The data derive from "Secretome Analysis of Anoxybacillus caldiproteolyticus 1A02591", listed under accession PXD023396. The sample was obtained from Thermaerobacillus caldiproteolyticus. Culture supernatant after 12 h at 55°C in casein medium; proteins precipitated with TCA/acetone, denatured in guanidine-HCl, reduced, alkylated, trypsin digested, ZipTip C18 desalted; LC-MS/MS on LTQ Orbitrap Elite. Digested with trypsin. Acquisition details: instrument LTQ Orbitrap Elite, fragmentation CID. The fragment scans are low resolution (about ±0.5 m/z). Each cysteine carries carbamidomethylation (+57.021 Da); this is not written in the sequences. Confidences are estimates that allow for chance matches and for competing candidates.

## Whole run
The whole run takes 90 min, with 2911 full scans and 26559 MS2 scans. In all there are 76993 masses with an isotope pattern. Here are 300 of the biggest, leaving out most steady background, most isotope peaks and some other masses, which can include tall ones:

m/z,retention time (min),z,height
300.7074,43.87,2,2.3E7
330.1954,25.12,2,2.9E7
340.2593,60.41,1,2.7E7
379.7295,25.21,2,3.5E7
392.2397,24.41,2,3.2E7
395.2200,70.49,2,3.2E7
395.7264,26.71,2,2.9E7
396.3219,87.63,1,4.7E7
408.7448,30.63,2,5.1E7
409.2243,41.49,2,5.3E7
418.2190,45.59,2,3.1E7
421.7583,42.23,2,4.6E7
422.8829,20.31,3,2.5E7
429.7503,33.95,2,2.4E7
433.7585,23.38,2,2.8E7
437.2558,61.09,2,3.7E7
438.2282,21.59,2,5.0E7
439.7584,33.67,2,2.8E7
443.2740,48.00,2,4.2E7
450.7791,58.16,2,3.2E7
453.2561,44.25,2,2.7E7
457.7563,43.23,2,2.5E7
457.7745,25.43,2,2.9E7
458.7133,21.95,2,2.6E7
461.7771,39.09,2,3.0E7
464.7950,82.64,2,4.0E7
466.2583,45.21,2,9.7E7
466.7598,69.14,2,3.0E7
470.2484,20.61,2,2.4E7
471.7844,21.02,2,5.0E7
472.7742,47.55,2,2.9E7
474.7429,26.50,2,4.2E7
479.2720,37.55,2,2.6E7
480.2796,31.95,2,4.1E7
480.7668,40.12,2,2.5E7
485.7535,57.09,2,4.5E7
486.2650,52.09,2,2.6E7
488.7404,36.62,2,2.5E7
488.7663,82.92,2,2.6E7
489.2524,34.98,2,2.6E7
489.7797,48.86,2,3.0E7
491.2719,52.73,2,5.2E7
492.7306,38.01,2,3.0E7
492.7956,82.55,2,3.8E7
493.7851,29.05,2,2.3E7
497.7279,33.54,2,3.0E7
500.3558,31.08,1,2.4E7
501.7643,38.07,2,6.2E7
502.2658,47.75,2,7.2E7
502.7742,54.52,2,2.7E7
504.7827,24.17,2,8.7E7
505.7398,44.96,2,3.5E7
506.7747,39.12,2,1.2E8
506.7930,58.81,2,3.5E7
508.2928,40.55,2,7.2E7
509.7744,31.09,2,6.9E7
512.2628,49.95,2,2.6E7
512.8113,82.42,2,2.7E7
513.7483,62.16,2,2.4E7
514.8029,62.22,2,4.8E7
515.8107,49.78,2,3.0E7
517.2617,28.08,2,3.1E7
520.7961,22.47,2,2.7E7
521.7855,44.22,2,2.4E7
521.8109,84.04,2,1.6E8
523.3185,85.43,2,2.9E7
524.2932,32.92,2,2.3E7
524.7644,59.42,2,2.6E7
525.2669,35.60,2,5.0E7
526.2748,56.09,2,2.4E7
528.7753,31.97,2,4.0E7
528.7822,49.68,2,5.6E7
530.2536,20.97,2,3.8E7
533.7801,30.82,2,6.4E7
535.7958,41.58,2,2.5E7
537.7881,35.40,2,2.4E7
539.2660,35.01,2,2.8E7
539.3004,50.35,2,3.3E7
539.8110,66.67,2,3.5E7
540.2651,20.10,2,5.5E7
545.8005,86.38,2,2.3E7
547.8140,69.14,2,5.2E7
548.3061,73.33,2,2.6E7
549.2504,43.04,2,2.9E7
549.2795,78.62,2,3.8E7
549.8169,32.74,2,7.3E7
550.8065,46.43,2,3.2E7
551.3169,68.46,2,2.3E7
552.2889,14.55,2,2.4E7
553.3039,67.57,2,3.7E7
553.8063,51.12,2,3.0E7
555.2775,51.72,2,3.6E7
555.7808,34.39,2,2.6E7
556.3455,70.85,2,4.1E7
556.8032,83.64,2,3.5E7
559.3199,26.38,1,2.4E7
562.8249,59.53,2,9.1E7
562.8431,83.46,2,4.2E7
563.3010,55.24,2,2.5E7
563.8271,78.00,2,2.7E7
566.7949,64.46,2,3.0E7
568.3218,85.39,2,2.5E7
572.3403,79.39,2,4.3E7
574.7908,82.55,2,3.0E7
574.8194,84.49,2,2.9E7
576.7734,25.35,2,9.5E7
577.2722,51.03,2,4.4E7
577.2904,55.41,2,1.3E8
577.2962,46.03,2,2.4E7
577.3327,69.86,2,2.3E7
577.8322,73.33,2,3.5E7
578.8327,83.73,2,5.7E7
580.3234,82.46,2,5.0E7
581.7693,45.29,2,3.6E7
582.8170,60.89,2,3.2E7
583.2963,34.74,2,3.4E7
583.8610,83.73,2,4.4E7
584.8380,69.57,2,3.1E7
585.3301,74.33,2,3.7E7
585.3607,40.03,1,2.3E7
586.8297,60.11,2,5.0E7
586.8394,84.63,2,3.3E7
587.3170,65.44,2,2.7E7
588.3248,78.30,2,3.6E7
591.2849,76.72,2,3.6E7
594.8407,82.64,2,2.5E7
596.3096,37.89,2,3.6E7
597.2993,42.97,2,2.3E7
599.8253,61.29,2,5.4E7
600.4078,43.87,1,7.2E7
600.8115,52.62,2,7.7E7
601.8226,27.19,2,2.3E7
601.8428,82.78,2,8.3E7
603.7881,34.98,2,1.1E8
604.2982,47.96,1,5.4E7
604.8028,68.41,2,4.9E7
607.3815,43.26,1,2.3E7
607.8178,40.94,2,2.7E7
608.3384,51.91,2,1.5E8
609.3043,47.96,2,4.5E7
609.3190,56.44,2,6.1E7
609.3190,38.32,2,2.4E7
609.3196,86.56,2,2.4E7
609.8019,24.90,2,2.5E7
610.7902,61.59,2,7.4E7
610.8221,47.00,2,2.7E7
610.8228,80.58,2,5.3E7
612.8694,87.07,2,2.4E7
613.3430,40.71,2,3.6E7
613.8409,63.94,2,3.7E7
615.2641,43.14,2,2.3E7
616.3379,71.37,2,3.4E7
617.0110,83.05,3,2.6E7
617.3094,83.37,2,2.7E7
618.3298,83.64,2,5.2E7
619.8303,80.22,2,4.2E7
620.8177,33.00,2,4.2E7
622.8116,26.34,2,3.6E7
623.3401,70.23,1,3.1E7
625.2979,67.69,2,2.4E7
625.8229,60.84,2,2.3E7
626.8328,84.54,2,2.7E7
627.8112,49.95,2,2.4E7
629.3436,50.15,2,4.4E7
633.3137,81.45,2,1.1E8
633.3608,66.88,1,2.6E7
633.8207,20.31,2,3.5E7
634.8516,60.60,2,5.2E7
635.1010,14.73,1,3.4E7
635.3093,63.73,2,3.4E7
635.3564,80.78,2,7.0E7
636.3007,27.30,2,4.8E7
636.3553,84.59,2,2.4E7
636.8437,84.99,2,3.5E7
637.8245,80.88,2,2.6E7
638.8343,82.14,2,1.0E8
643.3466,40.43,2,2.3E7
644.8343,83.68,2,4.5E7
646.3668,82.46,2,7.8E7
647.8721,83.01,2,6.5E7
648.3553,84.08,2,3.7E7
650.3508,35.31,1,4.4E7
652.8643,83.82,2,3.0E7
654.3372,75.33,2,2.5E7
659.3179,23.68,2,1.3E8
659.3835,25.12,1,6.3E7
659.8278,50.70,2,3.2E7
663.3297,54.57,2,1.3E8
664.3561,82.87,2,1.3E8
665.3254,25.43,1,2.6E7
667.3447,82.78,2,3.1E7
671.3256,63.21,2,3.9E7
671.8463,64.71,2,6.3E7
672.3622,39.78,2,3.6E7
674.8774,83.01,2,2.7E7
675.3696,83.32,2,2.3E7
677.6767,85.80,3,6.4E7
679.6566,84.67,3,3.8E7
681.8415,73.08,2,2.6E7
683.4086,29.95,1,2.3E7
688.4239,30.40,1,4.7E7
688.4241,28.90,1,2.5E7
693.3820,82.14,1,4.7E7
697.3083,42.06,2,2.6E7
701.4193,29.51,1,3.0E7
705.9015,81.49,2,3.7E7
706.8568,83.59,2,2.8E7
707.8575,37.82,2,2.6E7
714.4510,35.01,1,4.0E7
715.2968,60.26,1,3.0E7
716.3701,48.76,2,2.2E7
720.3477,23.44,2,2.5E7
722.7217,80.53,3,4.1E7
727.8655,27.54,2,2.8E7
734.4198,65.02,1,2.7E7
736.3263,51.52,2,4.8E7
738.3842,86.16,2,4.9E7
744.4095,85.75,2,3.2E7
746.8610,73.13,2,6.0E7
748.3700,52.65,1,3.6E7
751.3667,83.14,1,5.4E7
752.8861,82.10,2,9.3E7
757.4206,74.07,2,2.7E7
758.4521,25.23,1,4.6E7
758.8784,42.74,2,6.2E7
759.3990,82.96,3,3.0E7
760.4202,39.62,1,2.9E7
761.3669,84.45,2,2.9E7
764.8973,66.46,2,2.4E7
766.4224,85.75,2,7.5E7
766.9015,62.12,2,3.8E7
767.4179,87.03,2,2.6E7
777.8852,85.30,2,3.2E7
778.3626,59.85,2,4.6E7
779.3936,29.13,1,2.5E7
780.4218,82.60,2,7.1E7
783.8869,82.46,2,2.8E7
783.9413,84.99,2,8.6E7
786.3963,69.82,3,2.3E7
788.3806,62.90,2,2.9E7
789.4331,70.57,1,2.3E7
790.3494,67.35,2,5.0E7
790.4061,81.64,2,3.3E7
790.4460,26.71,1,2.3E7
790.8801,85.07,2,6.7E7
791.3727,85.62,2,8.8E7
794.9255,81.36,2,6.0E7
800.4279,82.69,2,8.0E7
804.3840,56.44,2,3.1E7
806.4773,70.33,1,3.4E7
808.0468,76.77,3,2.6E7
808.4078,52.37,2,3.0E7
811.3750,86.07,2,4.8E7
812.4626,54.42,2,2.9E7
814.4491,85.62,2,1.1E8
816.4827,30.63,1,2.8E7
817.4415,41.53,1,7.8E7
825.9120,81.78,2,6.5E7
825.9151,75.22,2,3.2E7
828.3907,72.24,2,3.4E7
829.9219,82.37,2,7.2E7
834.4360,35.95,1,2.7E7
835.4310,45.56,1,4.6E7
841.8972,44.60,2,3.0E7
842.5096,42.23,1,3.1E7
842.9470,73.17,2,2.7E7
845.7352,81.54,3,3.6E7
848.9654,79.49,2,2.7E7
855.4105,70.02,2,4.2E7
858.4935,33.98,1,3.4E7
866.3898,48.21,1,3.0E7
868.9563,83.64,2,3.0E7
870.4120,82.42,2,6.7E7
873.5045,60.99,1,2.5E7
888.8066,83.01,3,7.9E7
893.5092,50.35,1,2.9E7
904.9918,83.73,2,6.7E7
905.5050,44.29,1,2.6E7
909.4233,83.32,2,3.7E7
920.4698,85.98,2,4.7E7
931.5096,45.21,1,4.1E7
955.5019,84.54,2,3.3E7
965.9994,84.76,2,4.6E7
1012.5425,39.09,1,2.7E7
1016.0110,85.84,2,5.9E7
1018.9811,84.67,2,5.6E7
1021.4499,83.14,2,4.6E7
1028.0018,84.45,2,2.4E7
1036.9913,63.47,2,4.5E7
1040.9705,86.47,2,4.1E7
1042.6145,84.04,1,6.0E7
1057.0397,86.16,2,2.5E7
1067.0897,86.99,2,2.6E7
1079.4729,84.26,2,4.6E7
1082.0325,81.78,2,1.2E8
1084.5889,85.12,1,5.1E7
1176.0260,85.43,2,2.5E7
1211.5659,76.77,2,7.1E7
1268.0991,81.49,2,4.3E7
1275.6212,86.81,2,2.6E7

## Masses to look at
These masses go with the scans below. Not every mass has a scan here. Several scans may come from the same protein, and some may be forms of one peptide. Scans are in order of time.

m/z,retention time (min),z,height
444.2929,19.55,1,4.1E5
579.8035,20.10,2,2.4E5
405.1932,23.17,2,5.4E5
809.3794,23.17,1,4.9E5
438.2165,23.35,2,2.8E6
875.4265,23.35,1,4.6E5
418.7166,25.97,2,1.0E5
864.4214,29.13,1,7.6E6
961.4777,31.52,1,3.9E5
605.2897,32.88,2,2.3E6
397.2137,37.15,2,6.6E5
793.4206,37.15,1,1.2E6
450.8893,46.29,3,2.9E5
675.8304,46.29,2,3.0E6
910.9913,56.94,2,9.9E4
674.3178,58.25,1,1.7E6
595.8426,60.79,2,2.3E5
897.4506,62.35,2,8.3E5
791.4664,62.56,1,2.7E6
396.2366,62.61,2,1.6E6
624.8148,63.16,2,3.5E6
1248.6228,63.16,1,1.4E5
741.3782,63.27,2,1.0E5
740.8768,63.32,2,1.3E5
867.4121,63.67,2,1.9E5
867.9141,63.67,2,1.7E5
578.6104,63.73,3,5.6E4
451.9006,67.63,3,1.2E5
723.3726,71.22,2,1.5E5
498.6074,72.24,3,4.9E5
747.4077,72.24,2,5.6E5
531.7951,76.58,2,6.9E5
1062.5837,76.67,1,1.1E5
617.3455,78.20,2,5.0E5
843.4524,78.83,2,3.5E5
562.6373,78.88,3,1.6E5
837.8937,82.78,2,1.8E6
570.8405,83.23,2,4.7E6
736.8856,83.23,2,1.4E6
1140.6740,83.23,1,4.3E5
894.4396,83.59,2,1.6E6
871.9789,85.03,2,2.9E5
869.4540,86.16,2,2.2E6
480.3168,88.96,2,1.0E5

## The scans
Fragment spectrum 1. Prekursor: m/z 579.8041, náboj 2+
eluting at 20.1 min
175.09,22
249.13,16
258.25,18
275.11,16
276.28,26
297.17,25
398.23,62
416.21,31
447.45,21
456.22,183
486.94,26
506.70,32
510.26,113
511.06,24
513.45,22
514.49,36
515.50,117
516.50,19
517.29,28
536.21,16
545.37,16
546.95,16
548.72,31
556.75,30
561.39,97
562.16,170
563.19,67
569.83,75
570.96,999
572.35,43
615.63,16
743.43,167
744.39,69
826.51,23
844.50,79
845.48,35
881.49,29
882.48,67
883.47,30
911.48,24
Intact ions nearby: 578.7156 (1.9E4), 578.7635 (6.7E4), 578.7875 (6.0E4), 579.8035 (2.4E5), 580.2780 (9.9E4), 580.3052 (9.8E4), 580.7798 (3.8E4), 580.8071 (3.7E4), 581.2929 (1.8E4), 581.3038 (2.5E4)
Proposed peptides:
1) EGKTPEQIEK | very strong
From: Carboxylesterase (HNR31_002510, A0A7V9Z7Z5, Thermaerobacillus caldiproteolyticus)
Peak annotations: 276.28 (y2); 297.17 (b3-H2O); 398.23 (b4-H2O); 416.21 (b4); 486.94 (y8 2+); 515.50 (y9 2+); 517.29 (y4); 570.96 (prec-H2O 2+); 743.43 (y6); 744.39 (y6 isotope); 826.51 (y7-H2O); 844.50 (y7); 845.48 (y7 isotope); 883.47 (b8)

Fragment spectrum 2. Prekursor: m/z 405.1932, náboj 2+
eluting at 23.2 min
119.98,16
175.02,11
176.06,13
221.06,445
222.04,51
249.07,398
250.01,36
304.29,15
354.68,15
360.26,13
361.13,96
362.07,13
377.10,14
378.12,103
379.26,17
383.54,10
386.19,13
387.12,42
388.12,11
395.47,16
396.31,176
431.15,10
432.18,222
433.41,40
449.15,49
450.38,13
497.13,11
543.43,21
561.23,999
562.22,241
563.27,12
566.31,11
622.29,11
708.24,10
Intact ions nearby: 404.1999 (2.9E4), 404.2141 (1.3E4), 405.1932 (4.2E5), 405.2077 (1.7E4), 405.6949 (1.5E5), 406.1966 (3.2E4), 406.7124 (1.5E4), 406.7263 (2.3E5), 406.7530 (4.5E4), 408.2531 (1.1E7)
Proposed peptides:
1) TFEAGER | very strong
From: Carboxylesterase (HNR31_002510, A0A7V9Z7Z5, Thermaerobacillus caldiproteolyticus)
Peak annotations: 221.06 (a2); 249.07 (b2); 361.13 (y3); 362.07 (y3 isotope); 378.12 (b3); 379.26 (b3 isotope); 396.31 (prec-H2O 2+); 432.18 (y4); 449.15 (b4); 561.23 (y5); 562.22 (y5 isotope)

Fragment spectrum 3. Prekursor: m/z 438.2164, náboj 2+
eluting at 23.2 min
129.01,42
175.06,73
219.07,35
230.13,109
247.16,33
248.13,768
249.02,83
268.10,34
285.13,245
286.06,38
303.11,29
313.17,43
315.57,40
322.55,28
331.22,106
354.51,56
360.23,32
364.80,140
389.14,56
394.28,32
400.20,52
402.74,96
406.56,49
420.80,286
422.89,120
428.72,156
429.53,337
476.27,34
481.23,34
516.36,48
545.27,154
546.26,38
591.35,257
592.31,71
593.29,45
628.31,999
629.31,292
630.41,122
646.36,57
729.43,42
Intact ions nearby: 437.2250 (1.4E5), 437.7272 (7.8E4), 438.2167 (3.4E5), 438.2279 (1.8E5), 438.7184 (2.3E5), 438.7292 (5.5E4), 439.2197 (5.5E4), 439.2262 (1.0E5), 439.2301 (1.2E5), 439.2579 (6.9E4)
Proposed peptides:
1) FHDIDTK | strong
From: Polyamine aminopropyltransferase (speE, A0A7W0BXX1, Thermaerobacillus caldiproteolyticus)
Peak annotations: 230.13 (y2-H2O); 248.13 (y2); 285.13 (b2); 364.80 (y6 2+); 400.20 (b3); 429.53 (prec-H2O 2+); 476.27 (y4); 591.35 (y5); 592.31 (y5 isotope); 628.31 (b5); 629.31 (b5 isotope); 729.43 (b6)

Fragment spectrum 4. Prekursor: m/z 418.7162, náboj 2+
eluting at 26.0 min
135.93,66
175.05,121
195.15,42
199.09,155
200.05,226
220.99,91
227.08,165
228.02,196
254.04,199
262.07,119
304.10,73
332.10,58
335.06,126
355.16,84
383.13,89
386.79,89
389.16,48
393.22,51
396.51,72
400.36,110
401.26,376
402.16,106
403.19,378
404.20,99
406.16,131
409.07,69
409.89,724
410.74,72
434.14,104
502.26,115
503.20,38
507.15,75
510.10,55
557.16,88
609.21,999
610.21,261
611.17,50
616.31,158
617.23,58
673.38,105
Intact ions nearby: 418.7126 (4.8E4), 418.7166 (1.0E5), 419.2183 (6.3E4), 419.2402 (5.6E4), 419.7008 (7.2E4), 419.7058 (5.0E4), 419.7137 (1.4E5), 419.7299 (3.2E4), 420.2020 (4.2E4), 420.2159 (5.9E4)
Proposed peptides:
1) YGNVVER | very strong
From: Glutathione peroxidase (HNR31_002690, A0A7V9Z8G4, Thermaerobacillus caldiproteolyticus)
Peak annotations: 175.05 (y1); 220.99 (b2); 304.10 (y2); 335.06 (b3); 403.19 (y3); 404.20 (y3 isotope); 406.16 (a4); 409.89 (prec-H2O 2+); 434.14 (b4); 502.26 (y4); 503.20 (y4 isotope); 616.31 (y5); 617.23 (y5 isotope); 673.38 (y6)

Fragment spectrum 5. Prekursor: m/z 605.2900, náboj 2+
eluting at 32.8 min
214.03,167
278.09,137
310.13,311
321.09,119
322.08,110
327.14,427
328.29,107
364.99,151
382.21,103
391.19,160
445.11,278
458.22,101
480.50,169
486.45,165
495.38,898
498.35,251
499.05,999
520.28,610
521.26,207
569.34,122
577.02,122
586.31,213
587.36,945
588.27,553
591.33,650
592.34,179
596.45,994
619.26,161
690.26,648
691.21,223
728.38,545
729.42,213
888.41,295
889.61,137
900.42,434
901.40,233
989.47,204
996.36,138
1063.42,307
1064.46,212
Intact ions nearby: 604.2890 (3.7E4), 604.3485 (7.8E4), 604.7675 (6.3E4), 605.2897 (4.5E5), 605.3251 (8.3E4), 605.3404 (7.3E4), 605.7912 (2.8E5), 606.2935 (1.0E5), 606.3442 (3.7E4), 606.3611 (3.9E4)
Proposed peptides:
1) GYTCHAPIYK | very strong
From: Carboxylesterase (HNR31_002510, A0A7V9Z7Z5, Thermaerobacillus caldiproteolyticus)
Peak annotations: 310.13 (y2); 322.08 (b3); 495.38 (y8 2+); 520.28 (y4); 521.26 (y4 isotope); 577.02 (y9 2+); 591.33 (y5); 592.34 (y5 isotope); 596.45 (prec-H2O 2+); 619.26 (b5); 690.26 (b6); 691.21 (b6 isotope); 728.38 (y6); 729.42 (y6 isotope); 888.41 (y7); 900.42 (b8); 901.40 (b8 isotope); 989.47 (y8); 1063.42 (b9); 1064.46 (b9 isotope)

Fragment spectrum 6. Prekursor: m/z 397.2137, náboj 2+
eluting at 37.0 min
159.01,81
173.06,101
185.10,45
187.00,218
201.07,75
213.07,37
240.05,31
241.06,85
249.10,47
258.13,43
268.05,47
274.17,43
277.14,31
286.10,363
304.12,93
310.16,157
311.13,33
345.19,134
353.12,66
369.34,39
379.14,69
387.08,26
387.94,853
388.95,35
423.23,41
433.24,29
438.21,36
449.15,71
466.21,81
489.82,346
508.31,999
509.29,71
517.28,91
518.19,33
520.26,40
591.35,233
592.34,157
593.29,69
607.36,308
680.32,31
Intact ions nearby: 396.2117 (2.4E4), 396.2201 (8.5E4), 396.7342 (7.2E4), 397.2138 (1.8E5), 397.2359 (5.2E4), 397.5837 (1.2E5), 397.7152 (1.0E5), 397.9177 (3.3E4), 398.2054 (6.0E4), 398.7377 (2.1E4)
Proposed peptides:
1) DAVYAVR | strong
From: Malonyl CoA-acyl carrier protein transacylase (HNR31_000796, A0A7W0BWZ6, Thermaerobacillus caldiproteolyticus)
Peak annotations: 159.01 (a2); 187.00 (b2); 258.13 (a3); 268.05 (b3-H2O); 274.17 (y2); 286.10 (b3); 304.12 (y5 2+); 345.19 (y3); 387.94 (prec-H2O 2+); 449.15 (b4); 508.31 (y4); 509.29 (y4 isotope); 520.26 (b5); 607.36 (y5)

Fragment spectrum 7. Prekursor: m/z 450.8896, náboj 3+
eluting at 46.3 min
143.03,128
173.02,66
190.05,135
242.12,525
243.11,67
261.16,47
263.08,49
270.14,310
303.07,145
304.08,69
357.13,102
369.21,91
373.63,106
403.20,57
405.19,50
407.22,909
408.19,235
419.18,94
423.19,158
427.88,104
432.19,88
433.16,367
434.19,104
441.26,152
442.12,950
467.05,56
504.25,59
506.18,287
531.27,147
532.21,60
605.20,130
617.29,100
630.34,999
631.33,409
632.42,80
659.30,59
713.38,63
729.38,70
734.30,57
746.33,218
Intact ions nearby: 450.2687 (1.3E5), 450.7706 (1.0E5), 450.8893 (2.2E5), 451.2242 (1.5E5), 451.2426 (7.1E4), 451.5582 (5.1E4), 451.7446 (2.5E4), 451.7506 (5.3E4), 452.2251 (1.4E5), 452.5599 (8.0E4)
Proposed peptides:
1) KYDPLEVSDER | very strong
From: Polyamine aminopropyltransferase (speE, A0A7W0BXX1, Thermaerobacillus caldiproteolyticus)
Peak annotations: 303.07 (y5 2+); 373.63 (b6 2+); 407.22 (b3); 408.19 (b3 isotope); 419.18 (y3); 423.19 (b7 2+); 504.25 (b4); 506.18 (y4); 605.20 (y5); 617.29 (b5); 729.38 (b6-NH3); 734.30 (y6); 746.33 (b6)

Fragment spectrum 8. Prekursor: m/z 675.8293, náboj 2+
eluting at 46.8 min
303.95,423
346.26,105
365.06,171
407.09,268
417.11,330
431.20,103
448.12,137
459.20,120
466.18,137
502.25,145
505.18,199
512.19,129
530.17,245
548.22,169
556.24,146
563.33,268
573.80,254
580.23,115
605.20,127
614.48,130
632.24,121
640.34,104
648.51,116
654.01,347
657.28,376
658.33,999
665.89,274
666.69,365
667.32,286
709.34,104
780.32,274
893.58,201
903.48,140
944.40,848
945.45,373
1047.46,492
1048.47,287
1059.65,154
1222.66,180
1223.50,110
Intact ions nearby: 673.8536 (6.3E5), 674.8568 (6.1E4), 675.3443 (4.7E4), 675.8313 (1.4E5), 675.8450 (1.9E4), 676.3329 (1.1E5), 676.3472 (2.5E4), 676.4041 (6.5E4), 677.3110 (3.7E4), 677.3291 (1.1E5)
Proposed peptides:
1) KYDPLEVSDER | strong
From: Polyamine aminopropyltransferase (speE, A0A7W0BXX1, Thermaerobacillus caldiproteolyticus)
Peak annotations: 303.95 (y2); 407.09 (b3); 530.17 (y9 2+); 605.20 (y5); 666.69 (prec-H2O 2+); 944.40 (y8); 945.45 (y8 isotope); 1047.46 (b9); 1048.47 (b9 isotope); 1059.65 (y9); 1222.66 (y10); 1223.50 (y10 isotope)

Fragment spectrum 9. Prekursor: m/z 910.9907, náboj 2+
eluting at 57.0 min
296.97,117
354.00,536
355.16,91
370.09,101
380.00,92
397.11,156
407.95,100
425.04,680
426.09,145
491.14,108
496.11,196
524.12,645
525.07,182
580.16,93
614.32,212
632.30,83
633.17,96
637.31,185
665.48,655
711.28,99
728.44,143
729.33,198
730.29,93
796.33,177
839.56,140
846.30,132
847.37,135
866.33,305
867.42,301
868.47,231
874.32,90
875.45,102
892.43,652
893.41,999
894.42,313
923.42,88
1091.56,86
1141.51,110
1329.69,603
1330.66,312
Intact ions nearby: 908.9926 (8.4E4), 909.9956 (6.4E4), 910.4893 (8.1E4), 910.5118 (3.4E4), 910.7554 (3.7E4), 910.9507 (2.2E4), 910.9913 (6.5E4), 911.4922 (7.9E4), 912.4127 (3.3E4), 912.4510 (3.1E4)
Proposed peptides: unidentified

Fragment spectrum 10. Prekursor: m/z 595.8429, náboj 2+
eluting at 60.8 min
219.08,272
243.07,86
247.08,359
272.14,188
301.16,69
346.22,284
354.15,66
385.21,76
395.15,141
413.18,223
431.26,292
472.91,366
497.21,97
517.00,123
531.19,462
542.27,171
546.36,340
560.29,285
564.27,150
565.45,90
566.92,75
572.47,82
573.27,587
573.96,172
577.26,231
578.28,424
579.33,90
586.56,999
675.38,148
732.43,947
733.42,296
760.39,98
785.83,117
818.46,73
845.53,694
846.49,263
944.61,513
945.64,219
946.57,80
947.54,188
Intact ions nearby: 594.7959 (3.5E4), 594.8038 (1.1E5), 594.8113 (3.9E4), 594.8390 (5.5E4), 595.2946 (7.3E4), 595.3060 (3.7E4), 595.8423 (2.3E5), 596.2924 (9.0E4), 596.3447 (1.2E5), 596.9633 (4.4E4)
Proposed peptides:
1) VFVLGEDVGKK | very strong
From: 2-oxoisovalerate dehydrogenase E1 component beta subunit (HNR31_000136, A0A7W0BYT0, Thermaerobacillus caldiproteolyticus)
Peak annotations: 219.08 (a2); 247.08 (b2); 346.22 (b3); 431.26 (y4); 472.91 (y9 2+); 546.36 (y5); 586.56 (prec-H2O 2+); 675.38 (y6); 732.43 (y7); 733.42 (y7 isotope); 760.39 (b7); 845.53 (y8); 846.49 (y8 isotope); 944.61 (y9); 945.64 (y9 isotope)

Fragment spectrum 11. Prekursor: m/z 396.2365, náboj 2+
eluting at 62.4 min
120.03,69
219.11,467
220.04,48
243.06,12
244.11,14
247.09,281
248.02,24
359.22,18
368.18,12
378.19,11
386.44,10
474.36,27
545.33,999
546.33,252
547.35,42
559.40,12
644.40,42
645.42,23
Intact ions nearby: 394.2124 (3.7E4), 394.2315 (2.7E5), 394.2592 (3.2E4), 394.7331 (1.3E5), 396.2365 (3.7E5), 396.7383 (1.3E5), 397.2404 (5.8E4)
Proposed peptides:
1) FVADLVK | very strong
From: Polyamine aminopropyltransferase (speE, A0A7W0BXX1, Thermaerobacillus caldiproteolyticus)
Peak annotations: 219.11 (a2); 247.09 (b2); 359.22 (y3); 474.36 (y4); 545.33 (y5); 546.33 (b5); 547.35 (b5 isotope); 644.40 (y6)

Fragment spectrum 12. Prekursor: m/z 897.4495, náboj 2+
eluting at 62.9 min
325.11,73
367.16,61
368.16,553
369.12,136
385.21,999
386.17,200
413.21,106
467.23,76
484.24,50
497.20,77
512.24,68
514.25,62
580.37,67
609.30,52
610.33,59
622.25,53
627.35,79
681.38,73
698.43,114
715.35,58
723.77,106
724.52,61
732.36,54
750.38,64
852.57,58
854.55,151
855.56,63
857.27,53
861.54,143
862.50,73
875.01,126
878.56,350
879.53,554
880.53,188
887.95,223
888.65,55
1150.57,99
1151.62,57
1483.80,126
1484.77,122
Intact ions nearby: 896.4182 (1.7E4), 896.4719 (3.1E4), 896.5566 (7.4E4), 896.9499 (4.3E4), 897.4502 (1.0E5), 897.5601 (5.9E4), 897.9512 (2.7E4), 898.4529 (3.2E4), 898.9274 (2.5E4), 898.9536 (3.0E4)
Proposed peptides: no peptide assigned

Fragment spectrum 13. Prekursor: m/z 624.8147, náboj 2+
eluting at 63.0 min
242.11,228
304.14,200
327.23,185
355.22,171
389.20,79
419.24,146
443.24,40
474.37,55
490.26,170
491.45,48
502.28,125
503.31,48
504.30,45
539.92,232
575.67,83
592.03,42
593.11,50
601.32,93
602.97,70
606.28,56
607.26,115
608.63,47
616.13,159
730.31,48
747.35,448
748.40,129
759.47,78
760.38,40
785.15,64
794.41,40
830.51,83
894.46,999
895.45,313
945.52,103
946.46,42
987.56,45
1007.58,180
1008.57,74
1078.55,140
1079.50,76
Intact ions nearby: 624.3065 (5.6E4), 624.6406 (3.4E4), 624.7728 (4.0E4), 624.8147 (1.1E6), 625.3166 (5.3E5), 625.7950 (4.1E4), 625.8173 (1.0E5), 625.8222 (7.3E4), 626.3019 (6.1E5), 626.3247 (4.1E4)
Proposed peptides:
1) VAAIFQEADER | very strong
From: Malonyl CoA-acyl carrier protein transacylase (HNR31_000796, A0A7W0BWZ6, Thermaerobacillus caldiproteolyticus)
Peak annotations: 242.11 (b3); 304.14 (y2); 327.23 (a4); 355.22 (b4); 419.24 (y3); 474.37 (a5); 490.26 (y4); 491.45 (y4 isotope); 502.28 (b5); 503.31 (b5 isotope); 539.92 (y9 2+); 601.32 (y5-H2O); 616.13 (prec-H2O 2+); 730.31 (y6-NH3); 747.35 (y6); 748.40 (y6 isotope); 759.47 (b7); 760.38 (b7 isotope); 830.51 (b8); 894.46 (y7); 895.45 (y7 isotope); 945.52 (b9); 946.46 (b9 isotope); 1007.58 (y8); 1008.57 (y8 isotope); 1078.55 (y9); 1079.50 (y9 isotope)

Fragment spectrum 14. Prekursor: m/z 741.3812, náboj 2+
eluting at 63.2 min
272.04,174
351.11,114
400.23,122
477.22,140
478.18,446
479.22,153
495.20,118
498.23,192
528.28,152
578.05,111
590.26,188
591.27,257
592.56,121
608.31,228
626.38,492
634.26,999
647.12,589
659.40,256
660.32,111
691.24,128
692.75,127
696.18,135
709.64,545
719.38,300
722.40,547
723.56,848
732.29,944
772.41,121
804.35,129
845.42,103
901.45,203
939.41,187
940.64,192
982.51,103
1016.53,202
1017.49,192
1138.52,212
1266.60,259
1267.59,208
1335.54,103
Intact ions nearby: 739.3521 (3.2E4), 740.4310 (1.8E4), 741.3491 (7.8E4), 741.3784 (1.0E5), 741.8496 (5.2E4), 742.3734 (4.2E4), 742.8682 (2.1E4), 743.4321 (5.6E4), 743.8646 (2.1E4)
Proposed peptides:
1) TISYDELMQKPR via the M+1 peak | very strong
From: Putative YokU family protein (HNR31_002204, A0A7V9Z7G0, Thermaerobacillus caldiproteolyticus)
Peak annotations: 272.04 (y2); 400.23 (y3); 528.28 (y4); 590.26 (y9 2+); 634.26 (y10 2+); 659.40 (y5); 660.32 (y5 isotope); 691.24 (b6-H2O); 732.29 (prec-H2O 2+); 772.41 (y6); 804.35 (b7-H2O); 901.45 (y7); 1016.53 (y8); 1266.60 (y10); 1267.59 (y10 isotope)

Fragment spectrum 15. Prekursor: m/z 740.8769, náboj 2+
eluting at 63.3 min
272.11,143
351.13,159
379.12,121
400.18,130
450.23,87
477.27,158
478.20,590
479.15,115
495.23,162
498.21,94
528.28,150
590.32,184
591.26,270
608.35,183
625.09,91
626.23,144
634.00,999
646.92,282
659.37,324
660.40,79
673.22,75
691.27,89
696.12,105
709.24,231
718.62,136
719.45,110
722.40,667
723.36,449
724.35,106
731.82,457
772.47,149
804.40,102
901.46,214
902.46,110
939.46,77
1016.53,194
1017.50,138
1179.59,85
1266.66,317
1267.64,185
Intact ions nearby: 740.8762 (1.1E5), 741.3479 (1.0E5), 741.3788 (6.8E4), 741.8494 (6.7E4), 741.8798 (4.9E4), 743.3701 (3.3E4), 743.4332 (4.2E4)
Proposed peptides:
1) TISYDELMQKPR | very strong
From: Putative YokU family protein (HNR31_002204, A0A7V9Z7G0, Thermaerobacillus caldiproteolyticus)
Peak annotations: 272.11 (y2); 400.18 (y3); 528.28 (y4); 590.32 (y9 2+); 634.00 (y10 2+); 659.37 (y5); 660.40 (y5 isotope); 691.27 (b6-H2O); 709.24 (b6); 731.82 (prec-H2O 2+); 772.47 (y6); 804.40 (b7-H2O); 901.46 (y7); 902.46 (y7 isotope); 1016.53 (y8); 1017.50 (y8 isotope); 1179.59 (y9); 1266.66 (y10); 1267.64 (y10 isotope)

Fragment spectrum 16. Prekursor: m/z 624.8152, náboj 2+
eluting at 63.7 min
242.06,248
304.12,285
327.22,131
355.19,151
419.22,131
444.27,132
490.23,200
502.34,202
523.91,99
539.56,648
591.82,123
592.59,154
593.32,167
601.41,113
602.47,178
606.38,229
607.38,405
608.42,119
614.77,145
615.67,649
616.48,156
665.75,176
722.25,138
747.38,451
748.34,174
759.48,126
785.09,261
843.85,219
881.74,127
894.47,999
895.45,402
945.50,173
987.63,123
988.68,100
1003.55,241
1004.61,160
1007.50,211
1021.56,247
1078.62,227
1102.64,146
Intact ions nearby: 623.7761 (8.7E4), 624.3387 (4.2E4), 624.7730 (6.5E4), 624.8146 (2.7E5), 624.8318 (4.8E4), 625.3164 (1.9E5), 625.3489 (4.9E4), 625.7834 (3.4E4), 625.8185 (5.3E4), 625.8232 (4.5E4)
The same precursor as scan 13. Shared peaks include that scan's y2, y3, y4, y6, y7, y8, y9 and y9 2+.
Proposed peptides:
1) VAAIFQEADER | very strong
From: Malonyl CoA-acyl carrier protein transacylase (HNR31_000796, A0A7W0BWZ6, Thermaerobacillus caldiproteolyticus)
Peak annotations: 242.06 (b3); 304.12 (y2); 327.22 (a4); 355.19 (b4); 419.22 (y3); 490.23 (y4); 502.34 (b5); 539.56 (y9 2+); 615.67 (prec-H2O 2+); 747.38 (y6); 748.34 (y6 isotope); 759.48 (b7); 894.47 (y7); 895.45 (y7 isotope); 945.50 (b9); 1007.50 (y8); 1078.62 (y9)

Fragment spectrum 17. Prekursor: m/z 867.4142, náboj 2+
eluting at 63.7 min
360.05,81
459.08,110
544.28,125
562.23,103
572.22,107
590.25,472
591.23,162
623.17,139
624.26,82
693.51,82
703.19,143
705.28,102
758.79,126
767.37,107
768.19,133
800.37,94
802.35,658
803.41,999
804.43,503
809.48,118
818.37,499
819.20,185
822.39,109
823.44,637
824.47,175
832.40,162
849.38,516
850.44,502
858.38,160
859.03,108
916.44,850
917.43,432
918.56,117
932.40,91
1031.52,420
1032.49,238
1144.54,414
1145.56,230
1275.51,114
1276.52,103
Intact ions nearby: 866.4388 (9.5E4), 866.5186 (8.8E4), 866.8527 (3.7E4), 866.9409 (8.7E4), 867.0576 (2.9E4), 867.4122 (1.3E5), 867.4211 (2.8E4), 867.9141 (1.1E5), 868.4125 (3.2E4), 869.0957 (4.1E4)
Proposed peptides:
1) VTEEMLDNPDWTKR | very strong
From: Scaffold protein Nfu/NifU N-terminal domain-containing protein (HNR31_002687, A0A7V9Z8I1, Thermaerobacillus caldiproteolyticus)
Peak annotations: 459.08 (b4); 562.23 (a5); 572.22 (b5-H2O or y4-H2O); 590.25 (b5 or y4); 703.19 (b6); 705.28 (y5); 767.37 (y12 2+); 800.37 (b7-H2O); 802.35 (y6); 818.37 (b7); 819.20 (b7 isotope); 858.38 (prec-H2O 2+); 916.44 (y7); 917.43 (y7 isotope); 932.40 (b8); 1031.52 (y8); 1032.49 (y8 isotope); 1144.54 (y9); 1145.56 (y9 isotope); 1275.51 (y10); 1276.52 (y10 isotope)

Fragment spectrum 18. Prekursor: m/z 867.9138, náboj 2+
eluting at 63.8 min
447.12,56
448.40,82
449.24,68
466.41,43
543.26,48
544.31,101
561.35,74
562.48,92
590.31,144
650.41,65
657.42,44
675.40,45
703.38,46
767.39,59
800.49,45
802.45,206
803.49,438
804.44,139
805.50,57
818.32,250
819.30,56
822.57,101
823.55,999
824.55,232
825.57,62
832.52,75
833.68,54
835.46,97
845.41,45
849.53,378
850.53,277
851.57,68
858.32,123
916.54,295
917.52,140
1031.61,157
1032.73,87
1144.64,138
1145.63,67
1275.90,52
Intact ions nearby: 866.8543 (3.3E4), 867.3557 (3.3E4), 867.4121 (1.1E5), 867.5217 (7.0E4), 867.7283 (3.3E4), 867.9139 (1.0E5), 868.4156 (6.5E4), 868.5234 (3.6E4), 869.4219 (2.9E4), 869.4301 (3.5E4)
Proposed peptides:
1) VTEEMLDNPDWTKR via the M+1 peak | very strong
From: Scaffold protein Nfu/NifU N-terminal domain-containing protein (HNR31_002687, A0A7V9Z8I1, Thermaerobacillus caldiproteolyticus)
Peak annotations: 590.31 (b5 or y4); 675.40 (a6); 703.38 (b6); 767.39 (y12 2+); 800.49 (b7-H2O); 802.45 (y6); 818.32 (b7 or y13 2+); 858.32 (prec-H2O 2+); 916.54 (y7); 917.52 (y7 isotope); 1031.61 (y8); 1032.73 (y8 isotope); 1144.64 (y9); 1145.63 (y9 isotope)

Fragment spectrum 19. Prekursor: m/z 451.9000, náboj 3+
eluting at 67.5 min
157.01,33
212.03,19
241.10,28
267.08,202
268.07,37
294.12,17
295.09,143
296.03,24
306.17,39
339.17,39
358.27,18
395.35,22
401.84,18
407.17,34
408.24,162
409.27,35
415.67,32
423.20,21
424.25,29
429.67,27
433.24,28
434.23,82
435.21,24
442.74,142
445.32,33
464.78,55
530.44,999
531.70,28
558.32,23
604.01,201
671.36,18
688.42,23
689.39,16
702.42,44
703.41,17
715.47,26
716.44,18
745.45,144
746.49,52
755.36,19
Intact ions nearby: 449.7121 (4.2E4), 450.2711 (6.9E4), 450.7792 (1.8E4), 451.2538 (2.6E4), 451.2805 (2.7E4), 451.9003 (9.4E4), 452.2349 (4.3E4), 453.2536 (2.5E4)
Proposed peptides:
1) FFMVNPDKVEK | moderate
From: 2-oxoisovalerate dehydrogenase E1 component beta subunit (HNR31_000136, A0A7W0BYT0, Thermaerobacillus caldiproteolyticus), if the peptide is right
Peak annotations: 267.08 (a2); 295.09 (b2); 408.24 (b3-H2O); 409.27 (b3-H2O isotope); 464.78 (y8 2+); 530.44 (y9 2+); 604.01 (y10 2+); 715.47 (y6)

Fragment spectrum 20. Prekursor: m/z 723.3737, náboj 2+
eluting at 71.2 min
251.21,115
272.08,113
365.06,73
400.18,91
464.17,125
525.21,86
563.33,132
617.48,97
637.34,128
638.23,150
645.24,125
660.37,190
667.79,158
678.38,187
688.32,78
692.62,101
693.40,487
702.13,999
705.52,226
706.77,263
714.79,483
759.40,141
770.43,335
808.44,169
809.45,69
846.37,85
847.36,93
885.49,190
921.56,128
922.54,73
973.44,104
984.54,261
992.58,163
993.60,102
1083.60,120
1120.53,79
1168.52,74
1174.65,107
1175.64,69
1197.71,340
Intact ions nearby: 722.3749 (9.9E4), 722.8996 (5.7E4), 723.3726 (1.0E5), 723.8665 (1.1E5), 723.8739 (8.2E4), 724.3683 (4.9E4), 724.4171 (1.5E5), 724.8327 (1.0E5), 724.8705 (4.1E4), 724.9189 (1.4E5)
Proposed peptides: unidentified

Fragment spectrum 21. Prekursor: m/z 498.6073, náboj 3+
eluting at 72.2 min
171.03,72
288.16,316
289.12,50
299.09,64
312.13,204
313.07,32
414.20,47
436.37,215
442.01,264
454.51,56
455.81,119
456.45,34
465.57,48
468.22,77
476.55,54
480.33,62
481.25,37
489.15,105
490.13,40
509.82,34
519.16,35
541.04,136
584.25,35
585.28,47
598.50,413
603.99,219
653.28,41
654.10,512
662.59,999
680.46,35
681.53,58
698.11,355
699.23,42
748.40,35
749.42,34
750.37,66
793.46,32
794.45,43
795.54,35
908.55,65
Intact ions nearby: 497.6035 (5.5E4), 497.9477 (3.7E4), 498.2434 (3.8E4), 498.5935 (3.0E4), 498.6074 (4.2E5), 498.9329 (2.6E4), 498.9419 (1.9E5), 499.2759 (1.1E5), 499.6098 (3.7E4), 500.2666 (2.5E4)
Proposed peptides:
1) VAQDGISAHVLDLR | very strong
From: 2-oxoisovalerate dehydrogenase E1 component beta subunit (HNR31_000136, A0A7W0BYT0, Thermaerobacillus caldiproteolyticus)
Peak annotations: 171.03 (b2); 288.16 (y2); 299.09 (b3); 414.20 (b4); 436.37 (y12-NH3 3+ or y12-H2O 3+); 442.01 (y12 3+); 455.81 (y8 2+); 541.04 (y10 2+); 584.25 (b6); 598.50 (y11 2+); 603.99 (b12 2+); 662.59 (y12 2+); 698.11 (y13 2+)

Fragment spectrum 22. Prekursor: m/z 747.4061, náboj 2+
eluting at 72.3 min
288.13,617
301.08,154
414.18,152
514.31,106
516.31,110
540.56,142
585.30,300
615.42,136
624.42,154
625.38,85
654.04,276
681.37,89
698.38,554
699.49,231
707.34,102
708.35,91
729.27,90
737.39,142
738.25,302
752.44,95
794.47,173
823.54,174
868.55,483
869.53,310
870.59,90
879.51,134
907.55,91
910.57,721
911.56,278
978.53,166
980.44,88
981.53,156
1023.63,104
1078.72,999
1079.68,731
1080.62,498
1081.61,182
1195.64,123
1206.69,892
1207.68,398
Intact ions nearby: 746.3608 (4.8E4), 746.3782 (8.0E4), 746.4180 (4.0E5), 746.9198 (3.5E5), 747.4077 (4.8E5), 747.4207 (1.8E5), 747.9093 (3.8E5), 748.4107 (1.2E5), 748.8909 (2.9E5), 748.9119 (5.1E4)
Proposed peptides:
1) VAQDGISAHVLDLR | very strong
From: 2-oxoisovalerate dehydrogenase E1 component beta subunit (HNR31_000136, A0A7W0BYT0, Thermaerobacillus caldiproteolyticus)
Peak annotations: 288.13 (y2); 414.18 (b4); 516.31 (y4); 615.42 (y5); 738.25 (prec-H2O 2+); 752.44 (y6); 823.54 (y7); 879.51 (b9); 910.57 (y8); 911.56 (y8 isotope); 978.53 (b10); 1023.63 (y9); 1080.62 (y10); 1081.61 (y10 isotope); 1195.64 (y11); 1206.69 (b12); 1207.68 (b12 isotope)

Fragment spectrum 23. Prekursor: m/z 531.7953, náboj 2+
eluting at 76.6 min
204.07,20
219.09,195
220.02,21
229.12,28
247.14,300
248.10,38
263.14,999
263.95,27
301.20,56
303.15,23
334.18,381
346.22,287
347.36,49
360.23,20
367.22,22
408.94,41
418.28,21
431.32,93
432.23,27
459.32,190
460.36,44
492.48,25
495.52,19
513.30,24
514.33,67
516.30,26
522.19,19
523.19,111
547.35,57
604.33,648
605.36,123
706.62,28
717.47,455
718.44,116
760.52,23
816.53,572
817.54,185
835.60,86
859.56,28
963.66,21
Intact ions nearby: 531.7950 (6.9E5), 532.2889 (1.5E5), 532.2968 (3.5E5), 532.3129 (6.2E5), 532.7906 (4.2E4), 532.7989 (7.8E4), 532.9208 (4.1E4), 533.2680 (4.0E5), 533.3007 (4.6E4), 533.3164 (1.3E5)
Relative to scan 10, the neutral mass is about 128.10 Da lighter. Shared peaks include that scan's b2, b3 and b7. Moved by the same mass: that scan's y5 to 418.28 (y4 here), y6 to 547.35 (y5 here), y7 to 604.33 (y6 here), y8 to 717.47 (y7 here), y9 to 816.53 (y8 here).
Proposed peptides:
1) VFVLGEDVGK | very strong
From: 2-oxoisovalerate dehydrogenase E1 component beta subunit (HNR31_000136, A0A7W0BYT0, Thermaerobacillus caldiproteolyticus)
Peak annotations: 204.07 (y2); 219.09 (a2); 229.12 (b2-H2O); 247.14 (b2); 346.22 (b3); 408.94 (y8 2+); 418.28 (y4); 431.32 (a4); 459.32 (b4); 460.36 (b4 isotope); 516.30 (b5); 547.35 (y5); 604.33 (y6); 605.36 (y6 isotope); 717.47 (y7); 718.44 (y7 isotope); 760.52 (b7); 816.53 (y8); 817.54 (y8 isotope); 859.56 (b8); 963.66 (y9)

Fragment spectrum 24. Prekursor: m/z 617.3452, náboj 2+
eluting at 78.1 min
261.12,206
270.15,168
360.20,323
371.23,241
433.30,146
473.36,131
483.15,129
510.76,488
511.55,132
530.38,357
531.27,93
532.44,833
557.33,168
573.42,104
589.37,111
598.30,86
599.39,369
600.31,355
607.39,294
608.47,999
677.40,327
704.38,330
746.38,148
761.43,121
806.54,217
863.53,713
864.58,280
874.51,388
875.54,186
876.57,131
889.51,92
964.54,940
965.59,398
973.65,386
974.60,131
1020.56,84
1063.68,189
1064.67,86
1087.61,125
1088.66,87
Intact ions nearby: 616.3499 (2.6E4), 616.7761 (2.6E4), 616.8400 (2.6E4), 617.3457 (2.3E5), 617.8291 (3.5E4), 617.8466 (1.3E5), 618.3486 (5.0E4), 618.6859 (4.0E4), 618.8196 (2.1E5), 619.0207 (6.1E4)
Proposed peptides:
1) GIVTGEFGIVNK | very strong
From: Taurine transport system substrate-binding protein (HNR31_002852, A0A7V9Z8K8, Thermaerobacillus caldiproteolyticus)
Peak annotations: 261.12 (y2); 270.15 (b3); 360.20 (y3); 371.23 (b4); 473.36 (y4); 530.38 (y5); 531.27 (y5 isotope); 532.44 (y10 2+); 557.33 (b6); 608.47 (prec-H2O 2+); 677.40 (y6); 704.38 (b7); 761.43 (b8); 806.54 (y7); 863.53 (y8); 864.58 (y8 isotope); 874.51 (b9); 875.54 (b9 isotope); 964.54 (y9); 965.59 (y9 isotope); 973.65 (b10); 974.60 (b10 isotope); 1063.68 (y10); 1064.67 (y10 isotope); 1087.61 (b11); 1088.66 (b11 isotope)

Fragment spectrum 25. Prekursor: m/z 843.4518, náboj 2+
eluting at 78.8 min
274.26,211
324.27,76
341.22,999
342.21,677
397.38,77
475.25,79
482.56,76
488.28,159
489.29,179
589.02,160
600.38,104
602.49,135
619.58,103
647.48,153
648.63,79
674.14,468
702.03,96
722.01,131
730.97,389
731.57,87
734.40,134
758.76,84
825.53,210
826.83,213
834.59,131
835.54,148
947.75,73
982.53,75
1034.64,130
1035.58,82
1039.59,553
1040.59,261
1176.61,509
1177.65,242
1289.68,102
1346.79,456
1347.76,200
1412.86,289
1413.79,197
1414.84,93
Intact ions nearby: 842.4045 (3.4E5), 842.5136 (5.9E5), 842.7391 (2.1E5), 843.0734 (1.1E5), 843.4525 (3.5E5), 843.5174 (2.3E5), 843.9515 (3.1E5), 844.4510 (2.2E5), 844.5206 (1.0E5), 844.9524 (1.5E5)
Proposed peptides:
1) AVLLLHGFTGNSSDVR | very strong
From: Carboxylesterase (HNR31_002510, A0A7V9Z7Z5, Thermaerobacillus caldiproteolyticus)
Peak annotations: 274.26 (y2); 397.38 (b4); 482.56 (a5); 589.02 (y11 2+); 619.58 (a6); 647.48 (b6); 648.63 (b6 isotope); 702.03 (y13 2+); 734.40 (y7); 758.76 (y14 2+); 834.59 (prec-H2O 2+); 835.54 (y8); 982.53 (y9); 1039.59 (y10); 1040.59 (y10 isotope); 1176.61 (y11); 1177.65 (y11 isotope); 1289.68 (y12); 1412.86 (b14); 1413.79 (b14 isotope)

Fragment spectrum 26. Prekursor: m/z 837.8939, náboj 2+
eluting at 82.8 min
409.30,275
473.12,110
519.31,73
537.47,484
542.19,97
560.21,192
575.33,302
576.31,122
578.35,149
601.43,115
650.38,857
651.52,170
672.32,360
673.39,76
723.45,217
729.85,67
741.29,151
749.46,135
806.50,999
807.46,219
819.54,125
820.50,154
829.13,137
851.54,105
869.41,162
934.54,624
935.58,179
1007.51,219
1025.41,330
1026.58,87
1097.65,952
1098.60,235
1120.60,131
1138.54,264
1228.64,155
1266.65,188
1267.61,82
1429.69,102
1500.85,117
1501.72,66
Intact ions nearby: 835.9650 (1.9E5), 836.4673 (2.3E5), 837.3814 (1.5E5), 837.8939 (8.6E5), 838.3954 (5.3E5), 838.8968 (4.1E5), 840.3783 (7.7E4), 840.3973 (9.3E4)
Proposed peptides:
1) SEETMYQGVLQYAR | very strong
From: Carboxylesterase (HNR31_002510, A0A7V9Z7Z5, Thermaerobacillus caldiproteolyticus)
Peak annotations: 409.30 (y3); 519.31 (y4-H2O); 537.47 (y4); 560.21 (b5-H2O); 578.35 (b5); 650.38 (y5); 651.52 (y5 isotope); 723.45 (b6-H2O); 729.85 (y12 2+); 741.29 (b6); 749.46 (y6); 806.50 (y7); 807.46 (y7 isotope); 829.13 (prec-H2O 2+); 869.41 (b7); 934.54 (y8); 935.58 (y8 isotope); 1007.51 (b9-H2O); 1025.41 (b9); 1026.58 (b9 isotope); 1097.65 (y9); 1098.60 (y9 isotope); 1120.60 (b10-H2O); 1138.54 (b10); 1228.64 (y10); 1266.65 (b11); 1267.61 (b11 isotope); 1429.69 (b12); 1500.85 (b13); 1501.72 (b13 isotope)

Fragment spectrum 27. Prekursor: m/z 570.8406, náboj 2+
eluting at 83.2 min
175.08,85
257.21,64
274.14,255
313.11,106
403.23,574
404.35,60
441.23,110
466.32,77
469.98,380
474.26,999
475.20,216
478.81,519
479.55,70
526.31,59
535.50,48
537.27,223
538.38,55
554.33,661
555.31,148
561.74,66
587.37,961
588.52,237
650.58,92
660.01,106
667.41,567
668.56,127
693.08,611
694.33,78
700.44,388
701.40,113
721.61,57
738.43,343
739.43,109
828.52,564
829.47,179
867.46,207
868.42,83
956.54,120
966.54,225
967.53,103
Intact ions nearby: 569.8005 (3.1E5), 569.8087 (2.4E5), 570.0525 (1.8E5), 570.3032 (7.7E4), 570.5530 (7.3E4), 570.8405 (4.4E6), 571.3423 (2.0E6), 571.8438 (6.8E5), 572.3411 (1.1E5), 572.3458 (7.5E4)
Proposed peptides:
1) ALQQLIAEVR | very strong
From: Carboxylesterase (HNR31_002510, A0A7V9Z7Z5, Thermaerobacillus caldiproteolyticus)
Peak annotations: 175.08 (y1); 257.21 (y2-NH3); 274.14 (y2); 313.11 (b3); 403.23 (y3); 404.35 (y3 isotope); 441.23 (b4); 474.26 (y4); 475.20 (y4 isotope); 478.81 (y8 2+); 535.50 (y9 2+); 537.27 (b5-NH3); 538.38 (b5-NH3 isotope); 554.33 (b5); 555.31 (b5 isotope); 561.74 (prec-H2O 2+); 587.37 (y5); 588.52 (y5 isotope); 667.41 (b6); 668.56 (b6 isotope); 700.44 (y6); 701.40 (y6 isotope); 721.61 (b7-NH3); 738.43 (b7); 739.43 (b7 isotope); 828.52 (y7); 829.47 (y7 isotope); 867.46 (b8); 868.42 (b8 isotope); 956.54 (y8); 966.54 (b9); 967.53 (b9 isotope)

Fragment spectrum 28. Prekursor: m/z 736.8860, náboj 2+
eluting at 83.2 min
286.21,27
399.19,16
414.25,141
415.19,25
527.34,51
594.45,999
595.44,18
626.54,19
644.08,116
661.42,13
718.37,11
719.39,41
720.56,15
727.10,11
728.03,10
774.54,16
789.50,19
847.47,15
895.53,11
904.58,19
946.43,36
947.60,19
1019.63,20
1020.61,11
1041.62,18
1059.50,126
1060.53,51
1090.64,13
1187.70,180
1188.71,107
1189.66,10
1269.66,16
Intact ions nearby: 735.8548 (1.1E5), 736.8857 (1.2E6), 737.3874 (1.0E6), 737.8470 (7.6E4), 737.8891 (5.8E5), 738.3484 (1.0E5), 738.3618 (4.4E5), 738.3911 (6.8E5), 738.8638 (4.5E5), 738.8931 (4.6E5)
Proposed peptides:
1) GEVPADDYVLPIGK | very strong
From: 2-oxoisovalerate dehydrogenase E1 component beta subunit (HNR31_000136, A0A7W0BYT0, Thermaerobacillus caldiproteolyticus)
Peak annotations: 286.21 (b3); 414.25 (y4); 415.19 (y4 isotope); 527.34 (y5); 594.45 (y11 2+); 644.08 (y12 2+); 946.43 (b9); 947.60 (b9 isotope); 1019.63 (y9); 1020.61 (y9 isotope); 1059.50 (b10); 1060.53 (b10 isotope); 1187.70 (y11); 1188.71 (y11 isotope)

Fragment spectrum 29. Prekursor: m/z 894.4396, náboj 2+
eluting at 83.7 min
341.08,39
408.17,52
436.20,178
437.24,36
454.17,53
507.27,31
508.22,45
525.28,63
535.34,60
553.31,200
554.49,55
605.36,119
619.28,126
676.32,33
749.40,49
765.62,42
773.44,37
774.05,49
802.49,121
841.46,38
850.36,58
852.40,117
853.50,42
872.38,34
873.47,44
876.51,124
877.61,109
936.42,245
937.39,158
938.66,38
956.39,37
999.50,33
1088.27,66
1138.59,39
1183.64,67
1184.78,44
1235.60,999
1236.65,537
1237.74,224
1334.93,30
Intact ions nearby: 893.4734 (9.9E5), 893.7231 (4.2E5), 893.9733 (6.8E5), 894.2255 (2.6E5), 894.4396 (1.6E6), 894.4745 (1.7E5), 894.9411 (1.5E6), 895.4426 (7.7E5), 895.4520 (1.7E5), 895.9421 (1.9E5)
Proposed peptides:
1) LAGPDVPAMPYAPTMEK | very strong
From: 2-oxoisovalerate dehydrogenase E1 component beta subunit (HNR31_000136, A0A7W0BYT0, Thermaerobacillus caldiproteolyticus)
Peak annotations: 436.20 (b5-H2O); 454.17 (b5); 508.22 (y4); 525.28 (a6); 535.34 (b6-H2O); 553.31 (b6); 554.49 (b6 isotope); 605.36 (y5); 676.32 (y6); 774.05 (y14 2+); 802.49 (y15 2+); 852.40 (b9); 853.50 (b9 isotope); 936.42 (y8); 937.39 (y8 isotope); 1138.59 (y10); 1183.64 (b12); 1184.78 (b12 isotope); 1235.60 (y11); 1236.65 (y11 isotope)

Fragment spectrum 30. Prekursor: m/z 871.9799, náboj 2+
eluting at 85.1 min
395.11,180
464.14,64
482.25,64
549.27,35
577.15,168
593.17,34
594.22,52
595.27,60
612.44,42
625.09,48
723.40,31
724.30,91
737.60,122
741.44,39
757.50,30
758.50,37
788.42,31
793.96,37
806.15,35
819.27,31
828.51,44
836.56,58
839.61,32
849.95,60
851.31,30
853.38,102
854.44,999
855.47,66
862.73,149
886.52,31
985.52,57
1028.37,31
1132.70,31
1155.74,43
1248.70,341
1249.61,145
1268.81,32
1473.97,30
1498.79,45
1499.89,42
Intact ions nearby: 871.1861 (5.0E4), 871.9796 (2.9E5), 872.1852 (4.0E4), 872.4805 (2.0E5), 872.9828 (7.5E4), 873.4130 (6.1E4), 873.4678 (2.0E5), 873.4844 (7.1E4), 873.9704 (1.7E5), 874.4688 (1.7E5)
Proposed peptides:
1) VGLPKPFMDAVIEAQK | strong
From: Scaffold protein Nfu/NifU N-terminal domain-containing protein (HNR31_002687, A0A7V9Z8I1, Thermaerobacillus caldiproteolyticus)
Peak annotations: 625.09 (y11 2+); 737.60 (y13 2+); 741.44 (y7-NH3); 758.50 (y7); 793.96 (y14 2+); 853.38 (b8-NH3); 862.73 (prec-H2O 2+); 985.52 (b9); 1155.74 (b11); 1248.70 (y11); 1249.61 (y11 isotope); 1268.81 (b12); 1473.97 (y13)

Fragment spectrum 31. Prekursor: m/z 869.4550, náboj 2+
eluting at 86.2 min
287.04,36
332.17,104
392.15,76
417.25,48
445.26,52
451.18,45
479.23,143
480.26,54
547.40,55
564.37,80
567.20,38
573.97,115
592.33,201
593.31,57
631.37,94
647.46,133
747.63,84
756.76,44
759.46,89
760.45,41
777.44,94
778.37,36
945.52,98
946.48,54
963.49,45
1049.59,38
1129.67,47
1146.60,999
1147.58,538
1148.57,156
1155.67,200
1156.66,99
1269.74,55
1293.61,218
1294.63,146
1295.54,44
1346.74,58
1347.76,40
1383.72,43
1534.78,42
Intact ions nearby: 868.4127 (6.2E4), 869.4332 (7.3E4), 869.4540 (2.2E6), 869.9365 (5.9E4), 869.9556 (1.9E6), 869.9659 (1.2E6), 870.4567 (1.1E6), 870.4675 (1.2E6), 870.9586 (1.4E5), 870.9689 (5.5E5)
Proposed peptides:
1) IAFIFPGQGSQTVGMGK | very strong
From: Malonyl CoA-acyl carrier protein transacylase (HNR31_000796, A0A7W0BWZ6, Thermaerobacillus caldiproteolyticus)
Peak annotations: 332.17 (b3); 392.15 (y4); 417.25 (a4); 445.26 (b4); 564.37 (a5); 573.97 (y12 2+); 592.33 (y6 or b5); 647.46 (y13 2+); 777.44 (y15 2+); 1049.59 (y11); 1146.60 (y12); 1147.58 (y12 isotope); 1293.61 (y13); 1294.63 (y13 isotope); 1346.74 (b13); 1347.76 (b13 isotope); 1534.78 (b15)

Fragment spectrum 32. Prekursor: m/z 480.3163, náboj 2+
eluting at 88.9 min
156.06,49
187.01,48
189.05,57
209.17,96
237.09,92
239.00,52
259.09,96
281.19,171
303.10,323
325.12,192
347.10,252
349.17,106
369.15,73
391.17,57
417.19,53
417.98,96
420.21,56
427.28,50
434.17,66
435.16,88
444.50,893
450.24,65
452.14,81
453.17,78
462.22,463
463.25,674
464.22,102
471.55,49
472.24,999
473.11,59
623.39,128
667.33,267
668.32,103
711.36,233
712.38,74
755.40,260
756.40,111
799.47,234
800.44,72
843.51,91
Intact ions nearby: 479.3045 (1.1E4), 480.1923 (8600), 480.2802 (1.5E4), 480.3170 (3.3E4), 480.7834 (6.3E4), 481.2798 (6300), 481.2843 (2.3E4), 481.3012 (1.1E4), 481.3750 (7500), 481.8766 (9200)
Proposed peptides: unassigned

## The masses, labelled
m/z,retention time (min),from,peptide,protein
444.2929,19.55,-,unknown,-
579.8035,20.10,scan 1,EGKTPEQIEK,Carboxylesterase (A0A7V9Z7Z5)
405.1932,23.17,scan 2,TFEAGER,Carboxylesterase (A0A7V9Z7Z5)
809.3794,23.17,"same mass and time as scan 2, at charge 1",TFEAGER,Carboxylesterase (A0A7V9Z7Z5)
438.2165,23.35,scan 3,FHDIDTK,speE
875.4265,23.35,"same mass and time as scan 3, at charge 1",FHDIDTK,speE
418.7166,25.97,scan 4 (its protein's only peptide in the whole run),YGNVVER,Glutathione peroxidase (A0A7V9Z8G4) (rests on one peptide)
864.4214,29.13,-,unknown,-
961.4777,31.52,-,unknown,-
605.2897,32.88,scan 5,GYTCHAPIYK,Carboxylesterase (A0A7V9Z7Z5)
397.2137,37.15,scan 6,DAVYAVR,Malonyl CoA-acyl carrier protein transacylase (A0A7W0BWZ6)
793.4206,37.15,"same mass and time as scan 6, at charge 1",DAVYAVR,Malonyl CoA-acyl carrier protein transacylase (A0A7W0BWZ6)
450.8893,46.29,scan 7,KYDPLEVSDER,speE
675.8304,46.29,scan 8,KYDPLEVSDER,speE
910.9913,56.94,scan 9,unknown,-
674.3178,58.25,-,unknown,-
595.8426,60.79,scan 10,VFVLGEDVGKK,2-oxoisovalerate dehydrogenase E1 component beta subunit (A0A7W0BYT0)
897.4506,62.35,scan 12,unknown,-
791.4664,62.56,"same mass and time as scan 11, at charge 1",FVADLVK,speE
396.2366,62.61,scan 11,FVADLVK,speE
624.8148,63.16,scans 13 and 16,VAAIFQEADER,Malonyl CoA-acyl carrier protein transacylase (A0A7W0BWZ6)
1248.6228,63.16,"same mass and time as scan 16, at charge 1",VAAIFQEADER,Malonyl CoA-acyl carrier protein transacylase (A0A7W0BWZ6)
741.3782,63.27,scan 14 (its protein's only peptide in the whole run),TISYDELMQKPR via the M+1 peak,Putative YokU family protein (A0A7V9Z7G0) (rests on one peptide)
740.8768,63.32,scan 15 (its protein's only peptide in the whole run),TISYDELMQKPR,Putative YokU family protein (A0A7V9Z7G0) (rests on one peptide)
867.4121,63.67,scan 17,VTEEMLDNPDWTKR,Scaffold protein Nfu/NifU N-terminal domain-containing protein (A0A7V9Z8I1)
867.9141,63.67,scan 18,VTEEMLDNPDWTKR via the M+1 peak,Scaffold protein Nfu/NifU N-terminal domain-containing protein (A0A7V9Z8I1)
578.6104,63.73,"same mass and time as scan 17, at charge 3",VTEEMLDNPDWTKR,Scaffold protein Nfu/NifU N-terminal domain-containing protein (A0A7V9Z8I1)
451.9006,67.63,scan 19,FFMVNPDKVEK (uncertain),"2-oxoisovalerate dehydrogenase E1 component beta subunit (A0A7W0BYT0), if the peptide is right"
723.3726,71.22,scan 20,unknown,-
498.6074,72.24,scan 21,VAQDGISAHVLDLR,2-oxoisovalerate dehydrogenase E1 component beta subunit (A0A7W0BYT0)
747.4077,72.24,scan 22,VAQDGISAHVLDLR,2-oxoisovalerate dehydrogenase E1 component beta subunit (A0A7W0BYT0)
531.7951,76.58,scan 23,VFVLGEDVGK,2-oxoisovalerate dehydrogenase E1 component beta subunit (A0A7W0BYT0)
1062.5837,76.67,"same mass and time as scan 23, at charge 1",VFVLGEDVGK,2-oxoisovalerate dehydrogenase E1 component beta subunit (A0A7W0BYT0)
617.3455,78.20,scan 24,GIVTGEFGIVNK,Taurine transport system substrate-binding protein (A0A7V9Z8K8)
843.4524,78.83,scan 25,AVLLLHGFTGNSSDVR,Carboxylesterase (A0A7V9Z7Z5)
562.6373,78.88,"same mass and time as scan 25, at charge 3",AVLLLHGFTGNSSDVR,Carboxylesterase (A0A7V9Z7Z5)
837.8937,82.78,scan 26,SEETMYQGVLQYAR,Carboxylesterase (A0A7V9Z7Z5)
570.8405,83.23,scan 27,ALQQLIAEVR,Carboxylesterase (A0A7V9Z7Z5)
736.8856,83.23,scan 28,GEVPADDYVLPIGK,2-oxoisovalerate dehydrogenase E1 component beta subunit (A0A7W0BYT0)
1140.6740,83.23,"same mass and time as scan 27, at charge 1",ALQQLIAEVR,Carboxylesterase (A0A7V9Z7Z5)
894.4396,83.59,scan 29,LAGPDVPAMPYAPTMEK,2-oxoisovalerate dehydrogenase E1 component beta subunit (A0A7W0BYT0)
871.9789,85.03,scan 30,VGLPKPFMDAVIEAQK,Scaffold protein Nfu/NifU N-terminal domain-containing protein (A0A7V9Z8I1)
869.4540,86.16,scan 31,IAFIFPGQGSQTVGMGK,Malonyl CoA-acyl carrier protein transacylase (A0A7W0BWZ6)
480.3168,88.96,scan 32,unknown,-

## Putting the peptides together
- Scans 1, 2, 5, 25, 26 and 27: 6 peptides of Carboxylesterase (HNR31_002510, A0A7V9Z7Z5, Thermaerobacillus caldiproteolyticus). These scans cover residues 10-32, 42-51, 122-135, 141-150 and 165-174 of its 246 residues.
- Scans 3, 7, 8 and 11: 3 peptides of Polyamine aminopropyltransferase (speE, A0A7W0BXX1, Thermaerobacillus caldiproteolyticus). These scans cover residues 236-253 and 269-275 of its 275 residues.
- Scans 6, 13, 16 and 31: 3 peptides of Malonyl CoA-acyl carrier protein transacylase (HNR31_000796, A0A7W0BWZ6, Thermaerobacillus caldiproteolyticus). These scans cover residues 4-20, 29-39 and 108-114 of its 314 residues.
- Scans 10, 21, 22, 23, 28 and 29: 5 peptides of 2-oxoisovalerate dehydrogenase E1 component beta subunit (HNR31_000136, A0A7W0BYT0, Thermaerobacillus caldiproteolyticus). These scans cover residues 24-34, 182-195, 224-237 and 292-308 of its 327 residues. Scan 19 may belong here too.
- Scans 17, 18 and 30: 2 peptides of Scaffold protein Nfu/NifU N-terminal domain-containing protein (HNR31_002687, A0A7V9Z8I1, Thermaerobacillus caldiproteolyticus). These scans cover residues 130-145 and 209-222 of its 377 residues.